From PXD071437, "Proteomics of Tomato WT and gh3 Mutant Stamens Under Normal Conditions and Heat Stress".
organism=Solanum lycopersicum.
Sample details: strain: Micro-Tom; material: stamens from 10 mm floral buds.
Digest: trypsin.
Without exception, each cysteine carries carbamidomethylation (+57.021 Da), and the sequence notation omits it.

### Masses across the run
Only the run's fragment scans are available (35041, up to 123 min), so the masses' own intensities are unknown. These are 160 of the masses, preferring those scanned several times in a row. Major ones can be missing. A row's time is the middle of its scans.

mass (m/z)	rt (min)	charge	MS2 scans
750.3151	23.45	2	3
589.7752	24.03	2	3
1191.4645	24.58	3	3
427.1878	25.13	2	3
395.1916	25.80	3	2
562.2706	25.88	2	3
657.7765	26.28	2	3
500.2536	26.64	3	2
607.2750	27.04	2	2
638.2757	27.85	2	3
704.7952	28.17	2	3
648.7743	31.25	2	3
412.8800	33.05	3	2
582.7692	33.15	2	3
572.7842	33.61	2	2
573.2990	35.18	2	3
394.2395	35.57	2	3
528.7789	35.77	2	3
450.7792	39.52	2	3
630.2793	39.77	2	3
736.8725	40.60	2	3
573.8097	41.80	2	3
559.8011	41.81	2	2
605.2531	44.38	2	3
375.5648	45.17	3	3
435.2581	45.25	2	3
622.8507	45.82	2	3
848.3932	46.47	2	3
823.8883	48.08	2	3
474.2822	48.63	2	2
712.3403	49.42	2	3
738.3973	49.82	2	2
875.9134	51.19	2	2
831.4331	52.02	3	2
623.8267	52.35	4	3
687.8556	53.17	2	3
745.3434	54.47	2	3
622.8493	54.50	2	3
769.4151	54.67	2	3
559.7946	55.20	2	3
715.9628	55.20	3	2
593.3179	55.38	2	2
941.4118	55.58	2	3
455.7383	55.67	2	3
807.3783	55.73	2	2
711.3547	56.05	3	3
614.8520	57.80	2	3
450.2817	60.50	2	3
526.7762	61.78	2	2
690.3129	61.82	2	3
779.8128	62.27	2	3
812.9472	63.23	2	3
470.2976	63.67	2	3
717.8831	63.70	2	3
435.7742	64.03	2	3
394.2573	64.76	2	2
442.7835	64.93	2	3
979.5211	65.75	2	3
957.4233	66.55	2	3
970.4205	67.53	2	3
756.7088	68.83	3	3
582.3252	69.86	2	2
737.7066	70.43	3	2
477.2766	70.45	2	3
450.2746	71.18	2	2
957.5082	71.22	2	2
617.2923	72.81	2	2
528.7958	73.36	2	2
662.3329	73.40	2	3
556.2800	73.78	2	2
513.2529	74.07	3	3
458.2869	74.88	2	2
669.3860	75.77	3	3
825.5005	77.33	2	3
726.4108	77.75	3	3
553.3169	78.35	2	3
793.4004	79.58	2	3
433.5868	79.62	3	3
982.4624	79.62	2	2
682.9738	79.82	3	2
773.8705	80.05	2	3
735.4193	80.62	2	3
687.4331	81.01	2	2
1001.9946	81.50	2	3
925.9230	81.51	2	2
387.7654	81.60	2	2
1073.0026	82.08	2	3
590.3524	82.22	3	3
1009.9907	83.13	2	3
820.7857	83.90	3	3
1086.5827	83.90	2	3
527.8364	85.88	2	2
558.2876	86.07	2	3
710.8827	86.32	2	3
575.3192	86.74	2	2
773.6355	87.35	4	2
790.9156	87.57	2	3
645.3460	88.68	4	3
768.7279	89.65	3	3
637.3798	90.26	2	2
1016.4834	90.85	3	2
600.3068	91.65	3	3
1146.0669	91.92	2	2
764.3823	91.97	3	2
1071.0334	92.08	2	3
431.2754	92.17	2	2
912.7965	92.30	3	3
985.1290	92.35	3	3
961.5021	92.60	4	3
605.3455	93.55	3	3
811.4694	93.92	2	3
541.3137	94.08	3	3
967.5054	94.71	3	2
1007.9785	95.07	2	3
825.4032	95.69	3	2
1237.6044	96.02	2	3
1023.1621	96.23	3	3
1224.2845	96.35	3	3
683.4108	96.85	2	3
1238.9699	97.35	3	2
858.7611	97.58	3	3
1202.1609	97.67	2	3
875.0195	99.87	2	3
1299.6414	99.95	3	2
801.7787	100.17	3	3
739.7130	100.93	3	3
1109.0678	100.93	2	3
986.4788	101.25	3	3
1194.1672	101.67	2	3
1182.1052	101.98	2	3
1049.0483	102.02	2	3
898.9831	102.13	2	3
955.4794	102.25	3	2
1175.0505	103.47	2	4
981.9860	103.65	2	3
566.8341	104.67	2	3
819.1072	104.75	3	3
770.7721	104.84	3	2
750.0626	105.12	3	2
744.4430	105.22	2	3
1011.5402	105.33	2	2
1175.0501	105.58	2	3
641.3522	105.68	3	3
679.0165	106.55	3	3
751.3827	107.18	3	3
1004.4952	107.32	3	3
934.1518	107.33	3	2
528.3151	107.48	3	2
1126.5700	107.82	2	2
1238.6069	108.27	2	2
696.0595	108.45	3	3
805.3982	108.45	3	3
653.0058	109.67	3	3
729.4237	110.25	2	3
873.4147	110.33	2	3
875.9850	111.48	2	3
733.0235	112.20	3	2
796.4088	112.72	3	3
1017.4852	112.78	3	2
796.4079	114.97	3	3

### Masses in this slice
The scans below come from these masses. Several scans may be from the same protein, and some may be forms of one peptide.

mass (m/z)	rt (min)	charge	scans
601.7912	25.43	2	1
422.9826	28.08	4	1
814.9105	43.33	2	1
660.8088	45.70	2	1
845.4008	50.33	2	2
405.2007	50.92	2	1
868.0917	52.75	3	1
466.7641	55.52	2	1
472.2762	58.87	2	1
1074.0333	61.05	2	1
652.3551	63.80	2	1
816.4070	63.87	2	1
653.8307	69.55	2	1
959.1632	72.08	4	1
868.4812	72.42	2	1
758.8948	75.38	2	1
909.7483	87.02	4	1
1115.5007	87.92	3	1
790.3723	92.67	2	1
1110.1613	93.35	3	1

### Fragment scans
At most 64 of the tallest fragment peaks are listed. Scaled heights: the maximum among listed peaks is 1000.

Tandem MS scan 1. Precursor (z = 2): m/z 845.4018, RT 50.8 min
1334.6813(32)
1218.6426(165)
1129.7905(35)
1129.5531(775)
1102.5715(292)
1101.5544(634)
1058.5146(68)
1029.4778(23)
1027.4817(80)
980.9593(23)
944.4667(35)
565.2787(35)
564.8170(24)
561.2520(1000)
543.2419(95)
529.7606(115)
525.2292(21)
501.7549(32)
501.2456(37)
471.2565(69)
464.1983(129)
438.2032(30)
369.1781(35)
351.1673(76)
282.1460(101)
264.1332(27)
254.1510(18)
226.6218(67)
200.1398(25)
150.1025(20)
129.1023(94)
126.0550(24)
Possible identities: none found

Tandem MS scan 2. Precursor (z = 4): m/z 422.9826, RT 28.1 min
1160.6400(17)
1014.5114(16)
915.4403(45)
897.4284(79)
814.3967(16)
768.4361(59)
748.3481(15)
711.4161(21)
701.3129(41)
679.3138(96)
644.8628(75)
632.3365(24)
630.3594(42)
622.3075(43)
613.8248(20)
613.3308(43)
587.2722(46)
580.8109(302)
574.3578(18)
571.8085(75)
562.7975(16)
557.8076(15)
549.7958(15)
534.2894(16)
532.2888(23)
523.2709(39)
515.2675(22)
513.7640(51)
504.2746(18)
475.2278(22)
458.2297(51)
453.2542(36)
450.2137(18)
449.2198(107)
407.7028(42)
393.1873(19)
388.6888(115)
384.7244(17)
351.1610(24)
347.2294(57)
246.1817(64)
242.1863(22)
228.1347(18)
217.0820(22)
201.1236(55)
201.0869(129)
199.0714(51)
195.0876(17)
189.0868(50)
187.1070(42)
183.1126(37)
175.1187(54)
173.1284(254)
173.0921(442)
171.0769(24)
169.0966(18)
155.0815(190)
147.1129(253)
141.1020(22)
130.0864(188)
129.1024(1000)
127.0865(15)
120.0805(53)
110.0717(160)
Possible identities:
- AESLKPGTHGHNLTVK 99%
Peak labels: 110.0717 is imm H, 129.1024 is y1-H2O+, 130.0864 is y1-NH3+, 147.1129 is y1+, 173.0921 is a2+, 201.0869 is b2+, 246.1817 is y2+, 347.2294 is y3+, 384.7244 is y7++, 393.1873 is PGTH internal, 450.2137 is PGTHG internal, 453.2542 is y8++, 532.2888 is y10++, 571.8085 is y11-H2O++, 574.3578 is y5+, 580.8109 is y11++, 587.2722 is PGTHGH internal, 644.8628 is y12++, 711.4161 is y6+, 768.4361 is y7+

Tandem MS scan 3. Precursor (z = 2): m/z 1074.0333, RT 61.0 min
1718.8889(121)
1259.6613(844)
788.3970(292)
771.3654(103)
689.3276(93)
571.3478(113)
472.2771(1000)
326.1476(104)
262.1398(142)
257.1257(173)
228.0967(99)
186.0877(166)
Possible identities:
- NAASSPSSSVPNTNYVVPLDK 90%
Peak labels: 186.0877 is b2+, 257.1257 is b3+, 262.1398 is y2+, 326.1476 is b4-H2O+, 472.2771 is y4+, 571.3478 is y5+, 689.3276 is PNTNYV internal, 1259.6613 is y11+

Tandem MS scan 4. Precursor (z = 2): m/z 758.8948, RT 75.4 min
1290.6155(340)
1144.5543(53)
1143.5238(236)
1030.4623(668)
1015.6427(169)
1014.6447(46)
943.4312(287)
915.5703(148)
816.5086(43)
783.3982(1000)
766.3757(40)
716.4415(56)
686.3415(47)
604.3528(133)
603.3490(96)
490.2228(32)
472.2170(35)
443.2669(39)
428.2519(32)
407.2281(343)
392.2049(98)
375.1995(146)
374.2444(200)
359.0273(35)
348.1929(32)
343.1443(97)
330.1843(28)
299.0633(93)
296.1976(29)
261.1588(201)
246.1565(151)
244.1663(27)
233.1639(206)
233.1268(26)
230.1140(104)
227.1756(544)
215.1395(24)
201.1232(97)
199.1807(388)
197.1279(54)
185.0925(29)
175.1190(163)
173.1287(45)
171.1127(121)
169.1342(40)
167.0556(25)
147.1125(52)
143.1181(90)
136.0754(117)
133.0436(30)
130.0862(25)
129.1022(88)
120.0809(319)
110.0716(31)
Possible identities:
- IIFLSCPPVDEAR 99%
Peak labels: 120.0809 is imm F, 133.0436 is imm C(cam), 169.1342 is PV-CO internal, 173.1287 is LS-CO internal, 175.1190 is y1+, 197.1279 is PV internal, 199.1807 is a2+, 201.1232 is LS internal, 227.1756 is b2+, 233.1639 is IF-CO internal, 246.1565 is y2+, 261.1588 is IF internal, 330.1843 is FLS-H2O internal, 348.1929 is FLS internal, 374.2444 is b3+, 375.1995 is y3+, 392.2049 is y7++, 472.2170 is y8++, 490.2228 is y4+, 686.3415 is y6+, 766.3757 is y7-NH3+, 783.3982 is y7+, 943.4312 is y8+, 1030.4623 is y9+, 1290.6155 is y11+

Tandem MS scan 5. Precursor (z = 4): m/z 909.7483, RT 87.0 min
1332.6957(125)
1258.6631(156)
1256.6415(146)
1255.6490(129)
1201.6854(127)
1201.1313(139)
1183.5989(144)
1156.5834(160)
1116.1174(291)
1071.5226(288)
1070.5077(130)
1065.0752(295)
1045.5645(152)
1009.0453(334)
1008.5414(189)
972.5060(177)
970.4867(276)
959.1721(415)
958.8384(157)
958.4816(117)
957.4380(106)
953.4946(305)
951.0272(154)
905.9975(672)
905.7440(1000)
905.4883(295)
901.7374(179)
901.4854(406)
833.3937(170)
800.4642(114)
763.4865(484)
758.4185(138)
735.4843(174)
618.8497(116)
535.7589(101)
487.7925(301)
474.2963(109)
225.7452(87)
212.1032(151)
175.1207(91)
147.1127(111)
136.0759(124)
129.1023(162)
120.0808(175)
Possible identities: unknown

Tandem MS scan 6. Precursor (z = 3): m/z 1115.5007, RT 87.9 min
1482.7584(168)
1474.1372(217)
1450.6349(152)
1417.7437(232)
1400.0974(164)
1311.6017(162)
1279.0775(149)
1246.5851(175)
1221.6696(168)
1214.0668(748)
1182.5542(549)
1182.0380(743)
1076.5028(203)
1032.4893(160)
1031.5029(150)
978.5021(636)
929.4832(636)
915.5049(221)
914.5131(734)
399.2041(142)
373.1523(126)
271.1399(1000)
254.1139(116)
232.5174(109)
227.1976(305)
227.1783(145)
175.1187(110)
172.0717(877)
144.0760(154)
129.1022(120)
Possible identities:
- NGVQFDEGAPDDFDQNNPYKDPVAFLEM(ox)R 90%
Peak labels: 144.0760 is a2+, 172.0717 is b2+, 175.1187 is y1+, 254.1139 is b3-NH3+, 271.1399 is b3+, 399.2041 is b4+, 914.5131 is y8-CH4SO+, 978.5021 is y8+, 1076.5028 is y9-NH3+, 1214.0668 is y20++, 1400.0974 is y24++, 1417.7437 is y12-CH4SO+

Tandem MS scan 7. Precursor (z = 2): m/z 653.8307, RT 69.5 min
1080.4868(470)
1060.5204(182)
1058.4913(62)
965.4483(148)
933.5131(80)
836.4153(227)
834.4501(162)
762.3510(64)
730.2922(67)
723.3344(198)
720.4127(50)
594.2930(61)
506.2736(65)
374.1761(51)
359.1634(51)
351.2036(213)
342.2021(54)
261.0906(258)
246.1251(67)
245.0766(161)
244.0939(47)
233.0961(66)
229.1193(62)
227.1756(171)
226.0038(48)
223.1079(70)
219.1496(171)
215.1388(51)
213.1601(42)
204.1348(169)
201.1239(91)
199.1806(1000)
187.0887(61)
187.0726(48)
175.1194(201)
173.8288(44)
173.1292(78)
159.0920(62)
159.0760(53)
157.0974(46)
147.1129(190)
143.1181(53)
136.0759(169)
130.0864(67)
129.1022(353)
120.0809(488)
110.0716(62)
Possible identities:
- LIDELENEFGK 99%
Peak labels: 120.0809 is imm F, 129.1022 is y1-H2O+, 130.0864 is y1-NH3+, 147.1129 is y1+, 199.1806 is a2+, 201.1239 is ID-CO internal, 204.1348 is y2+, 227.1756 is b2+, 229.1193 is ID internal, 244.0939 is EN internal, 245.0766 is DE internal, 342.2021 is b3+, 351.2036 is y3+, 594.2930 is y5+, 723.3344 is y6+, 836.4153 is y7+, 1080.4868 is y9+

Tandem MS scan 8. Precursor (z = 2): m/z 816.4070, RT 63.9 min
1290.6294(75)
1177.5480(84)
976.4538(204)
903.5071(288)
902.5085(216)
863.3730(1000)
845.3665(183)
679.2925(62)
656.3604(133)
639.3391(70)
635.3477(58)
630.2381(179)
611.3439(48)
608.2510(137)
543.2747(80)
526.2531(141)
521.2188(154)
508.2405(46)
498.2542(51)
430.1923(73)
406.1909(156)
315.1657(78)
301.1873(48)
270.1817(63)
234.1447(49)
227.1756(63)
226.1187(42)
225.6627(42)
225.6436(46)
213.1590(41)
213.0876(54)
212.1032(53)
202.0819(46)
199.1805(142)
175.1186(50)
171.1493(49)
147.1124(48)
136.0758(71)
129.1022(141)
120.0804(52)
Possible identities: unassigned

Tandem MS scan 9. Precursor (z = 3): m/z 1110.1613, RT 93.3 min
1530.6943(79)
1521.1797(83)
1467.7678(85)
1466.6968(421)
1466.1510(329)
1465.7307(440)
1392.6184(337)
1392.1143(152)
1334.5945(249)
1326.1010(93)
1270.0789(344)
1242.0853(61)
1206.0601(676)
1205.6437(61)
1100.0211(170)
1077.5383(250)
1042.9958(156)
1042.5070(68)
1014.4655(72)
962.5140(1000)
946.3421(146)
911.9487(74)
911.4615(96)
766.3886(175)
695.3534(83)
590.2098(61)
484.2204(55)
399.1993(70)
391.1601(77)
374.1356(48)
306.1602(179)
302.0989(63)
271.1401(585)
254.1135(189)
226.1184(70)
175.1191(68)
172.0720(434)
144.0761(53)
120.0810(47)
Against scan 6, this peptide measures about 16.02 Da lighter. The peaks in common include scan 6's b2+, b3+, b4+ and y1+. Shifted by that mass, divided by the ion's charge: that scan's y20++ to 1206.0601, y24++ to 1392.1143.
Possible identities:
- NGVQFDEGAPDDFDQNNPYKDPVAFLEMR 99%
Peak labels: 120.0810 is imm F, 144.0761 is a2+, 172.0720 is b2+, 175.1191 is y1+, 226.1184 is GAP internal, 254.1135 is b3-NH3+, 271.1401 is b3+, 302.0989 is DEG internal, 306.1602 is y2+, 391.1601 is QFD internal, 399.1993 is b4+, 590.2098 is PDDFD internal, 695.3534 is y5+, 766.3886 is y6+, 911.4615 is y15++, 962.5140 is y8+, 1042.5070 is y17++, 1077.5383 is y9+, 1100.0211 is y18++, 1205.6437 is y10+, 1206.0601 is y20++, 1270.0789 is y22++, 1326.1010 is y23-NH3++, 1334.5945 is y23++, 1392.1143 is y24++, 1392.6184 is y24++ iso1, 1465.7307 is y12+, 1521.1797 is y26-NH3++

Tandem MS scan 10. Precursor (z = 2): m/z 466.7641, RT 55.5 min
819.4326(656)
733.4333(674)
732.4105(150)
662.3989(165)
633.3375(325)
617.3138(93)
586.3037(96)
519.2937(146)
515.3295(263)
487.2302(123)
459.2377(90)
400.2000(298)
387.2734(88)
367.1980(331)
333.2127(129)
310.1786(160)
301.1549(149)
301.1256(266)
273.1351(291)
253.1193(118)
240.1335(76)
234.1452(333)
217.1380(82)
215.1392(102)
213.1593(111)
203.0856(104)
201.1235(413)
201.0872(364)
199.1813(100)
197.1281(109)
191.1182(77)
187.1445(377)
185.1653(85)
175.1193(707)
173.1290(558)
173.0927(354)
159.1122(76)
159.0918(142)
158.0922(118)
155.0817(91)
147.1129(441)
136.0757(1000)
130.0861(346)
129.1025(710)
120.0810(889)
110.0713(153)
Possible identities:
- ISVNWVSK 99%
Peak labels: 129.1025 is y1-H2O+, 130.0861 is y1-NH3+, 147.1129 is y1+, 159.0918 is imm W, 173.1290 is a2+, 201.1235 is b2+, 234.1452 is y2+, 333.2127 is y3+, 400.2000 is VNW internal, 487.2302 is SVNW internal, 519.2937 is y4+, 633.3375 is y5+, 732.4105 is y6+, 819.4326 is y7+

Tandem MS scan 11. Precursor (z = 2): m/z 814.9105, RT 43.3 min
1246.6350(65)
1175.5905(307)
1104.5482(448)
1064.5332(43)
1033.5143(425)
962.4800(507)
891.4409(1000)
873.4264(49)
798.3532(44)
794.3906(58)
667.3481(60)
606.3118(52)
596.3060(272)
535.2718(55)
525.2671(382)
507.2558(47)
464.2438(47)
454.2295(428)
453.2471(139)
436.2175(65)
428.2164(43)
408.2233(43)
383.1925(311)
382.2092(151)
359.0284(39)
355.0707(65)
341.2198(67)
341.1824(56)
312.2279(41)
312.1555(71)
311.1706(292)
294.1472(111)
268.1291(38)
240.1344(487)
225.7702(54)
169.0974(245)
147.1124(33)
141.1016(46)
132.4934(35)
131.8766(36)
Possible identities:
- (ac)-ATPAAAAAAPSTAATSEK 99%
Peak labels: 141.1016 is PA-CO internal, 147.1124 is y1+, 169.0974 is PA internal, 240.1344 is PAA internal, 294.1472 is b3-H2O+, 311.1706 is PAAA internal, 312.1555 is b3+, 341.1824 is TPAA internal, 382.2092 is PAAAA internal, 383.1925 is b4+, 428.2164 is PSTAA internal, 436.2175 is b5-H2O+, 453.2471 is PAAAAA internal, 454.2295 is b5+, 507.2558 is b6-H2O+, 525.2671 is b6+, 535.2718 is y5+, 596.3060 is b7+, 606.3118 is y6+, 667.3481 is b8+, 794.3906 is y8+, 873.4264 is y9-H2O+, 891.4409 is y9+, 962.4800 is y10+, 1033.5143 is y11+, 1104.5482 is y12+, 1175.5905 is y13+, 1246.6350 is y14+

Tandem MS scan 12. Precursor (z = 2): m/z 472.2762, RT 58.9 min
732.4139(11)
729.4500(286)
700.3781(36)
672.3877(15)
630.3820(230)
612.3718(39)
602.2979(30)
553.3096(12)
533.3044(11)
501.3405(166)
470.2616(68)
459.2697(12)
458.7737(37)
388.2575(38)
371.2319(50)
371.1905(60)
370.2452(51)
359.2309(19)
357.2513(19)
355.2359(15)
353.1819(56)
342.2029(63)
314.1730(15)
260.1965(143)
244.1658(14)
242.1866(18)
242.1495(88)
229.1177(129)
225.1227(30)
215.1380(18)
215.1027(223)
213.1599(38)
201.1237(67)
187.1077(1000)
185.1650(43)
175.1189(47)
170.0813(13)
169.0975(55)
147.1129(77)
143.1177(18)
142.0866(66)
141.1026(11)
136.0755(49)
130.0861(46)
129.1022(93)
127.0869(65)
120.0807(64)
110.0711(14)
Possible identities:
- DVVELQLK 99%
Peak labels: 129.1022 is y1-H2O+, 130.0861 is y1-NH3+, 147.1129 is y1+, 187.1077 is a2+, 201.1237 is VE-CO internal, 215.1027 is b2+, 229.1177 is VE internal, 242.1495 is LQ internal, 242.1866 is y2-H2O+, 260.1965 is y2+, 314.1730 is b3+, 342.2029 is VEL internal, 353.1819 is ELQ-H2O internal, 355.2359 is LQL internal, 370.2452 is y3-H2O+, 371.1905 is ELQ internal, 371.2319 is y3-NH3+, 388.2575 is y3+, 470.2616 is VELQ internal, 501.3405 is y4+, 612.3718 is y5-H2O+, 630.3820 is y5+, 729.4500 is y6+

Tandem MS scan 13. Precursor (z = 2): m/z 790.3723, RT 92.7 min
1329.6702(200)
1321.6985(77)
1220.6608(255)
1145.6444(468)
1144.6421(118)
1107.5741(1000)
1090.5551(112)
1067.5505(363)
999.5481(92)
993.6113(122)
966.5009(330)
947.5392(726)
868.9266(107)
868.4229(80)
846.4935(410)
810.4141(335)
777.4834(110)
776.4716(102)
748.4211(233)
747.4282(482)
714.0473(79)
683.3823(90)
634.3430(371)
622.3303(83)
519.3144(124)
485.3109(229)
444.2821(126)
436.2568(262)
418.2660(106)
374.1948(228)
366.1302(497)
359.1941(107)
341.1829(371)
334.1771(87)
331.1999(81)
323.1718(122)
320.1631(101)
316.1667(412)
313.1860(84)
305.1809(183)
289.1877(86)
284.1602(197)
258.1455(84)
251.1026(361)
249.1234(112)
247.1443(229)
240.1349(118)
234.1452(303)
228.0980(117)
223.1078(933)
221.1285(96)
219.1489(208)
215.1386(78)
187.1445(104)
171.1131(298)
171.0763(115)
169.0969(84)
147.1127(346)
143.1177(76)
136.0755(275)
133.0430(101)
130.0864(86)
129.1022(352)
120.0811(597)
Possible identities:
- SYDFTGVTSWFAAK 99%
Peak labels: 120.0811 is imm F, 129.1022 is y1-H2O+, 130.0864 is y1-NH3+, 136.0755 is imm Y, 147.1127 is y1+, 223.1078 is a2+, 240.1349 is TGV-H2O internal, 251.1026 is b2+, 258.1455 is TGV internal, 289.1877 is y3+, 359.1941 is TGVT internal, 366.1302 is b3+, 436.2568 is y4+, 622.3303 is y5+, 810.4141 is y7+, 966.5009 is y9+, 1067.5505 is y10+

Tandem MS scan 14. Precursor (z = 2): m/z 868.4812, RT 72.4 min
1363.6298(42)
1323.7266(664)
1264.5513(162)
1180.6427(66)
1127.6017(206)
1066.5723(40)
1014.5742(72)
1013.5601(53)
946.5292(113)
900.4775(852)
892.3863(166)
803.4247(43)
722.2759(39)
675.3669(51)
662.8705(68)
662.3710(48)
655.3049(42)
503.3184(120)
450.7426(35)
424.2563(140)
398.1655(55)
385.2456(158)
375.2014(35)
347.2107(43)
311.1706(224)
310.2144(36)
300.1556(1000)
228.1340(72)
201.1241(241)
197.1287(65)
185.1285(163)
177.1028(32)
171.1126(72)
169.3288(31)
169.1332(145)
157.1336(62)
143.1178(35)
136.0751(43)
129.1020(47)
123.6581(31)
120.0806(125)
Possible identities:
- LADIPVNLPQGDTGVVK 99%
Peak labels: 129.1020 is y1-H2O+, 157.1336 is a2+, 169.1332 is PV-CO internal, 185.1285 is b2+, 197.1287 is PV internal, 300.1556 is b3+, 310.2144 is IPV internal, 311.1706 is PVN internal, 385.2456 is y4-NH3+, 398.1655 is PQGD internal, 424.2563 is IPVN internal, 450.7426 is y9++, 503.3184 is y5+, 662.3710 is y13++, 662.8705 is y13++ iso1, 675.3669 is y7+, 803.4247 is y8+, 900.4775 is y9+, 1013.5601 is y10+, 1127.6017 is y11+, 1323.7266 is y13+
Probably co-isolated: GIGFVSADVGLDADNCK (2+), giving 171.1126 is b2+, 228.1340 is b3+, 375.2014 is b4+, 722.2759 is y6+, 892.3863 is y8+, 1264.5513 is y12+

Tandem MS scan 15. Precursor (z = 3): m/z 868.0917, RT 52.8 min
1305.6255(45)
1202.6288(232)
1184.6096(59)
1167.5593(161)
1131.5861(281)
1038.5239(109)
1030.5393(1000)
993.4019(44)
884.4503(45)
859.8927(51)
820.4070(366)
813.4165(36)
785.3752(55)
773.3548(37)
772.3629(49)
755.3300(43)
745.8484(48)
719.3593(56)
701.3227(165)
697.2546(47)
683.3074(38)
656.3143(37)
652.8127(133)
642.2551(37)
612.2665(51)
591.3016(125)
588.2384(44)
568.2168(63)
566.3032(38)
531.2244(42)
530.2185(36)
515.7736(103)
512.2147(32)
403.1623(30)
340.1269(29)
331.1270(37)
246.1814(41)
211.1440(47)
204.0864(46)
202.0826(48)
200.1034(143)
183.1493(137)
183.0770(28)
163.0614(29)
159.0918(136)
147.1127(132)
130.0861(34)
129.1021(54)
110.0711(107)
Possible identities:
- AQSNEVALGGSSNNAATPITQSEEVK 90%
Peak labels: 129.1021 is y1-H2O+, 130.0861 is y1-NH3+, 147.1127 is y1+, 183.0770 is b2-NH3+, 183.1493 is PI-CO internal, 200.1034 is b2+, 202.0826 is SN internal, 211.1440 is PI internal, 246.1814 is y2+, 331.1270 is SNE internal, 512.2147 is b5-H2O+, 515.7736 is y9++, 530.2185 is b5+, 566.3032 is y10++, 591.3016 is y5+, 612.2665 is b6-NH3+, 683.3074 is b7-NH3+, 719.3593 is y6+, 813.4165 is b8+, 820.4070 is y7+, 1030.5393 is y9+, 1131.5861 is y10+, 1184.6096 is y11-H2O+, 1202.6288 is y11+

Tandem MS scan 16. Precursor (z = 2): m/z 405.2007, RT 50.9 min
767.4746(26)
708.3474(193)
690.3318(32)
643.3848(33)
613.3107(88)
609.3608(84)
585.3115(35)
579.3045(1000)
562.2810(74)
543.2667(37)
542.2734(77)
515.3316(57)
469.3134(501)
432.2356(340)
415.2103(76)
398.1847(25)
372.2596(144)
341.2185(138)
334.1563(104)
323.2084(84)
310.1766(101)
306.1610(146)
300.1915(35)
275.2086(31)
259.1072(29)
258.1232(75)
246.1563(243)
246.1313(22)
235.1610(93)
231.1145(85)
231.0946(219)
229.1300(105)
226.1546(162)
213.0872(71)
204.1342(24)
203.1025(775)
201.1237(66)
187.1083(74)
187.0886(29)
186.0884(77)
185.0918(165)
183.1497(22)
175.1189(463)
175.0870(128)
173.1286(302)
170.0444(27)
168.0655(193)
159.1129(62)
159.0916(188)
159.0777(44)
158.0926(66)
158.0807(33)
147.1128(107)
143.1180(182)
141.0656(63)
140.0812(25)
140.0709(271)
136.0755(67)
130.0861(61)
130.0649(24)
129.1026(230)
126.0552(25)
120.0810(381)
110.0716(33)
Possible identities: not identified

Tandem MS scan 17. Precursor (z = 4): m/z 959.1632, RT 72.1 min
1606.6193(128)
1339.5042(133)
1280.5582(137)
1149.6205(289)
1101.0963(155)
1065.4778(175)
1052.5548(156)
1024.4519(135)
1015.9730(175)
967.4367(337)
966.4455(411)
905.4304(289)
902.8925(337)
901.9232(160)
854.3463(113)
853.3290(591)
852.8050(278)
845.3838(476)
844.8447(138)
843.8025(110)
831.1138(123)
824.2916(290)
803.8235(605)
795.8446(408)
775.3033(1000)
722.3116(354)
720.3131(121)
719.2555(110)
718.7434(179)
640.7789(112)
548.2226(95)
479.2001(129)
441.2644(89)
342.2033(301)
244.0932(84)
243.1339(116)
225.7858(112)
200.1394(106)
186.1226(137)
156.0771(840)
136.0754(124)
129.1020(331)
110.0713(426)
Possible identities: no confident match

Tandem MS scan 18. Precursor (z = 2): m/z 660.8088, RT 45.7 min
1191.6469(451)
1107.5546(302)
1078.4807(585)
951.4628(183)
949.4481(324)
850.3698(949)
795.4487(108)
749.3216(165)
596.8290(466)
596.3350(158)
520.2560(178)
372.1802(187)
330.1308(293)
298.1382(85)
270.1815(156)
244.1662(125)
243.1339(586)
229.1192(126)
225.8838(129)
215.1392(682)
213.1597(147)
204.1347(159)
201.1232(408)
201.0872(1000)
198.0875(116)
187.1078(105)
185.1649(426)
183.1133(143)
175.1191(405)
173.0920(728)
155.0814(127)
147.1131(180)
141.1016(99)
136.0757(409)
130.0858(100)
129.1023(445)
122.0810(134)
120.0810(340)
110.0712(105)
Possible identities:
- LEEVTNDMVDR 99%
Peak labels: 175.1191 is y1+, 215.1392 is a2+, 243.1339 is b2+, 372.1802 is b3+, 520.2560 is y4+, 749.3216 is y6+, 850.3698 is y7+, 949.4481 is y8+, 1078.4807 is y9+

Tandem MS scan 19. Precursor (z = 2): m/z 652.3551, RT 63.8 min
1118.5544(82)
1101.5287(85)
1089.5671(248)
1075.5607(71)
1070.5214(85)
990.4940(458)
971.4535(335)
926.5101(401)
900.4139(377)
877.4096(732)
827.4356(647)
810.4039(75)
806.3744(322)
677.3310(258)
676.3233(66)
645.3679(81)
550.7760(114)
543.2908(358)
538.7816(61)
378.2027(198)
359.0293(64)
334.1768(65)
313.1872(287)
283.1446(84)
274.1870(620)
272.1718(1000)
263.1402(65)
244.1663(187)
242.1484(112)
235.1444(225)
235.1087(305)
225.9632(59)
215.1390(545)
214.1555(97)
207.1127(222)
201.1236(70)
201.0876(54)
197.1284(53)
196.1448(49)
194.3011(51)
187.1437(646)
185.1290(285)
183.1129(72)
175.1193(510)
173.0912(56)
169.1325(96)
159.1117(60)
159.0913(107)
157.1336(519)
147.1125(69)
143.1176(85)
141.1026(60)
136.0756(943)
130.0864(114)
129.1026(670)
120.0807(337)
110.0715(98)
Possible identities:
- TLYVGNLPGDVR 99%
Peak labels: 136.0756 is imm Y, 175.1193 is y1+, 187.1437 is a2+, 197.1284 is b2-H2O+, 215.1390 is b2+, 274.1870 is y2+, 378.2027 is b3+, 543.2908 is y5+, 810.4039 is y8-NH3+, 827.4356 is y8+, 926.5101 is y9+, 1089.5671 is y10+

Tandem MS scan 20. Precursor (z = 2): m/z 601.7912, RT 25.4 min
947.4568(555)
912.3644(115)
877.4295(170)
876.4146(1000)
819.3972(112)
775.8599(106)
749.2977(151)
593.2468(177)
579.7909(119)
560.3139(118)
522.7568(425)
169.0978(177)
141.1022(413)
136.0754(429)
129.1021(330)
Possible identities:
- ASPAGGSDLNTGR 90%
Peak labels: 141.1022 is PA-CO internal, 169.0978 is PA internal, 522.7568 is y11++, 560.3139 is y5+, 819.3972 is y8+, 876.4146 is y9+, 947.4568 is y10+

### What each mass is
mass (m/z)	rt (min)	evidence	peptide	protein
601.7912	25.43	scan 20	ASPAGGSDLNTGR	SUZ domain-containing protein (A0A3Q7JI12)
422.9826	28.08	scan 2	AESLKPGTHGHNLTVK	Single-stranded DNA binding protein Ssb-like OB fold domain-containing protein (A0A3Q7HF80)
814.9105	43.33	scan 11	(ac)-ATPAAAAAAPSTAATSEK	Single-stranded DNA binding protein Ssb-like OB fold domain-containing protein (A0A3Q7HF80)
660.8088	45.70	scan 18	LEEVTNDMVDR	3-hydroxyisobutyryl-CoA hydrolase (A0A3Q7IN93)
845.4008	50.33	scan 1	not assigned	-
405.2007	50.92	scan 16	not assigned	-
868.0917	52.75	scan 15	AQSNEVALGGSSNNAATPITQSEEVK	BCCP1
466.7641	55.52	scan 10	ISVNWVSK	3-hydroxyisobutyryl-CoA hydrolase (A0A3Q7IN93)
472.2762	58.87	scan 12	DVVELQLK	BCCP1
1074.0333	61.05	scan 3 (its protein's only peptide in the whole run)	NAASSPSSSVPNTNYVVPLDK	DNA repair RAD52-like protein 2, chloroplastic (A0A3Q7IWD8) (rests on one peptide)
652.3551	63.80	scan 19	TLYVGNLPGDVR	RRM domain-containing protein (A0A3Q7I5J4)
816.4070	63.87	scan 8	not assigned	-
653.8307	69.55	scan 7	LIDELENEFGK	Uncharacterized protein (A0A3Q7ICA7)
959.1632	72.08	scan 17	not assigned	-
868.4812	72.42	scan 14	LADIPVNLPQGDTGVVK	SUZ domain-containing protein (A0A3Q7JI12)
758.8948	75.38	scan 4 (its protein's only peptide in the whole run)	IIFLSCPPVDEAR	SGNH hydrolase-type esterase domain-containing protein (A0A3Q7GVV3) (rests on one peptide)
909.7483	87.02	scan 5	not assigned	-
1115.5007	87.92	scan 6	NGVQFDEGAPDDFDQNNPYKDPVAFLEM(ox)R	NADH dehydrogenase [ubiquinone] 1 beta subcomplex subunit 10-B (A0A3Q7J836)
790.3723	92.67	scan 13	SYDFTGVTSWFAAK	Uncharacterized protein (A0A3Q7ICA7)
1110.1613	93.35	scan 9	NGVQFDEGAPDDFDQNNPYKDPVAFLEMR	NADH dehydrogenase [ubiquinone] 1 beta subcomplex subunit 10-B (A0A3Q7J836)

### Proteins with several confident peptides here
- Scans 2 and 11: 2 peptides of Single-stranded DNA binding protein Ssb-like OB fold domain-containing protein (LOC101250522, A0A3Q7HF80). These scans cover residues 2-19 and 27-42 of its 155 residues.
- Scans 7 and 13: 2 peptides of Uncharacterized protein (LOC101266049, A0A3Q7ICA7). These scans cover residues 307-320 and 474-484 of its 545 residues.
- Scans 10 and 18: 2 peptides of 3-hydroxyisobutyryl-CoA hydrolase (A0A3Q7IN93). These scans cover residues 361-368 and 396-406 of its 429 residues.
- Scans 12 and 15: 2 peptides of Biotin carboxyl carrier protein of acetyl-CoA carboxylase (BCCP1, Q84T86). These scans cover residues 72-97 and 131-138 of its 285 residues.
- Scans 14 and 20: 2 peptides of SUZ domain-containing protein (LOC101245604, A0A3Q7JI12). These scans cover residues 171-187 and 269-281 of its 471 residues.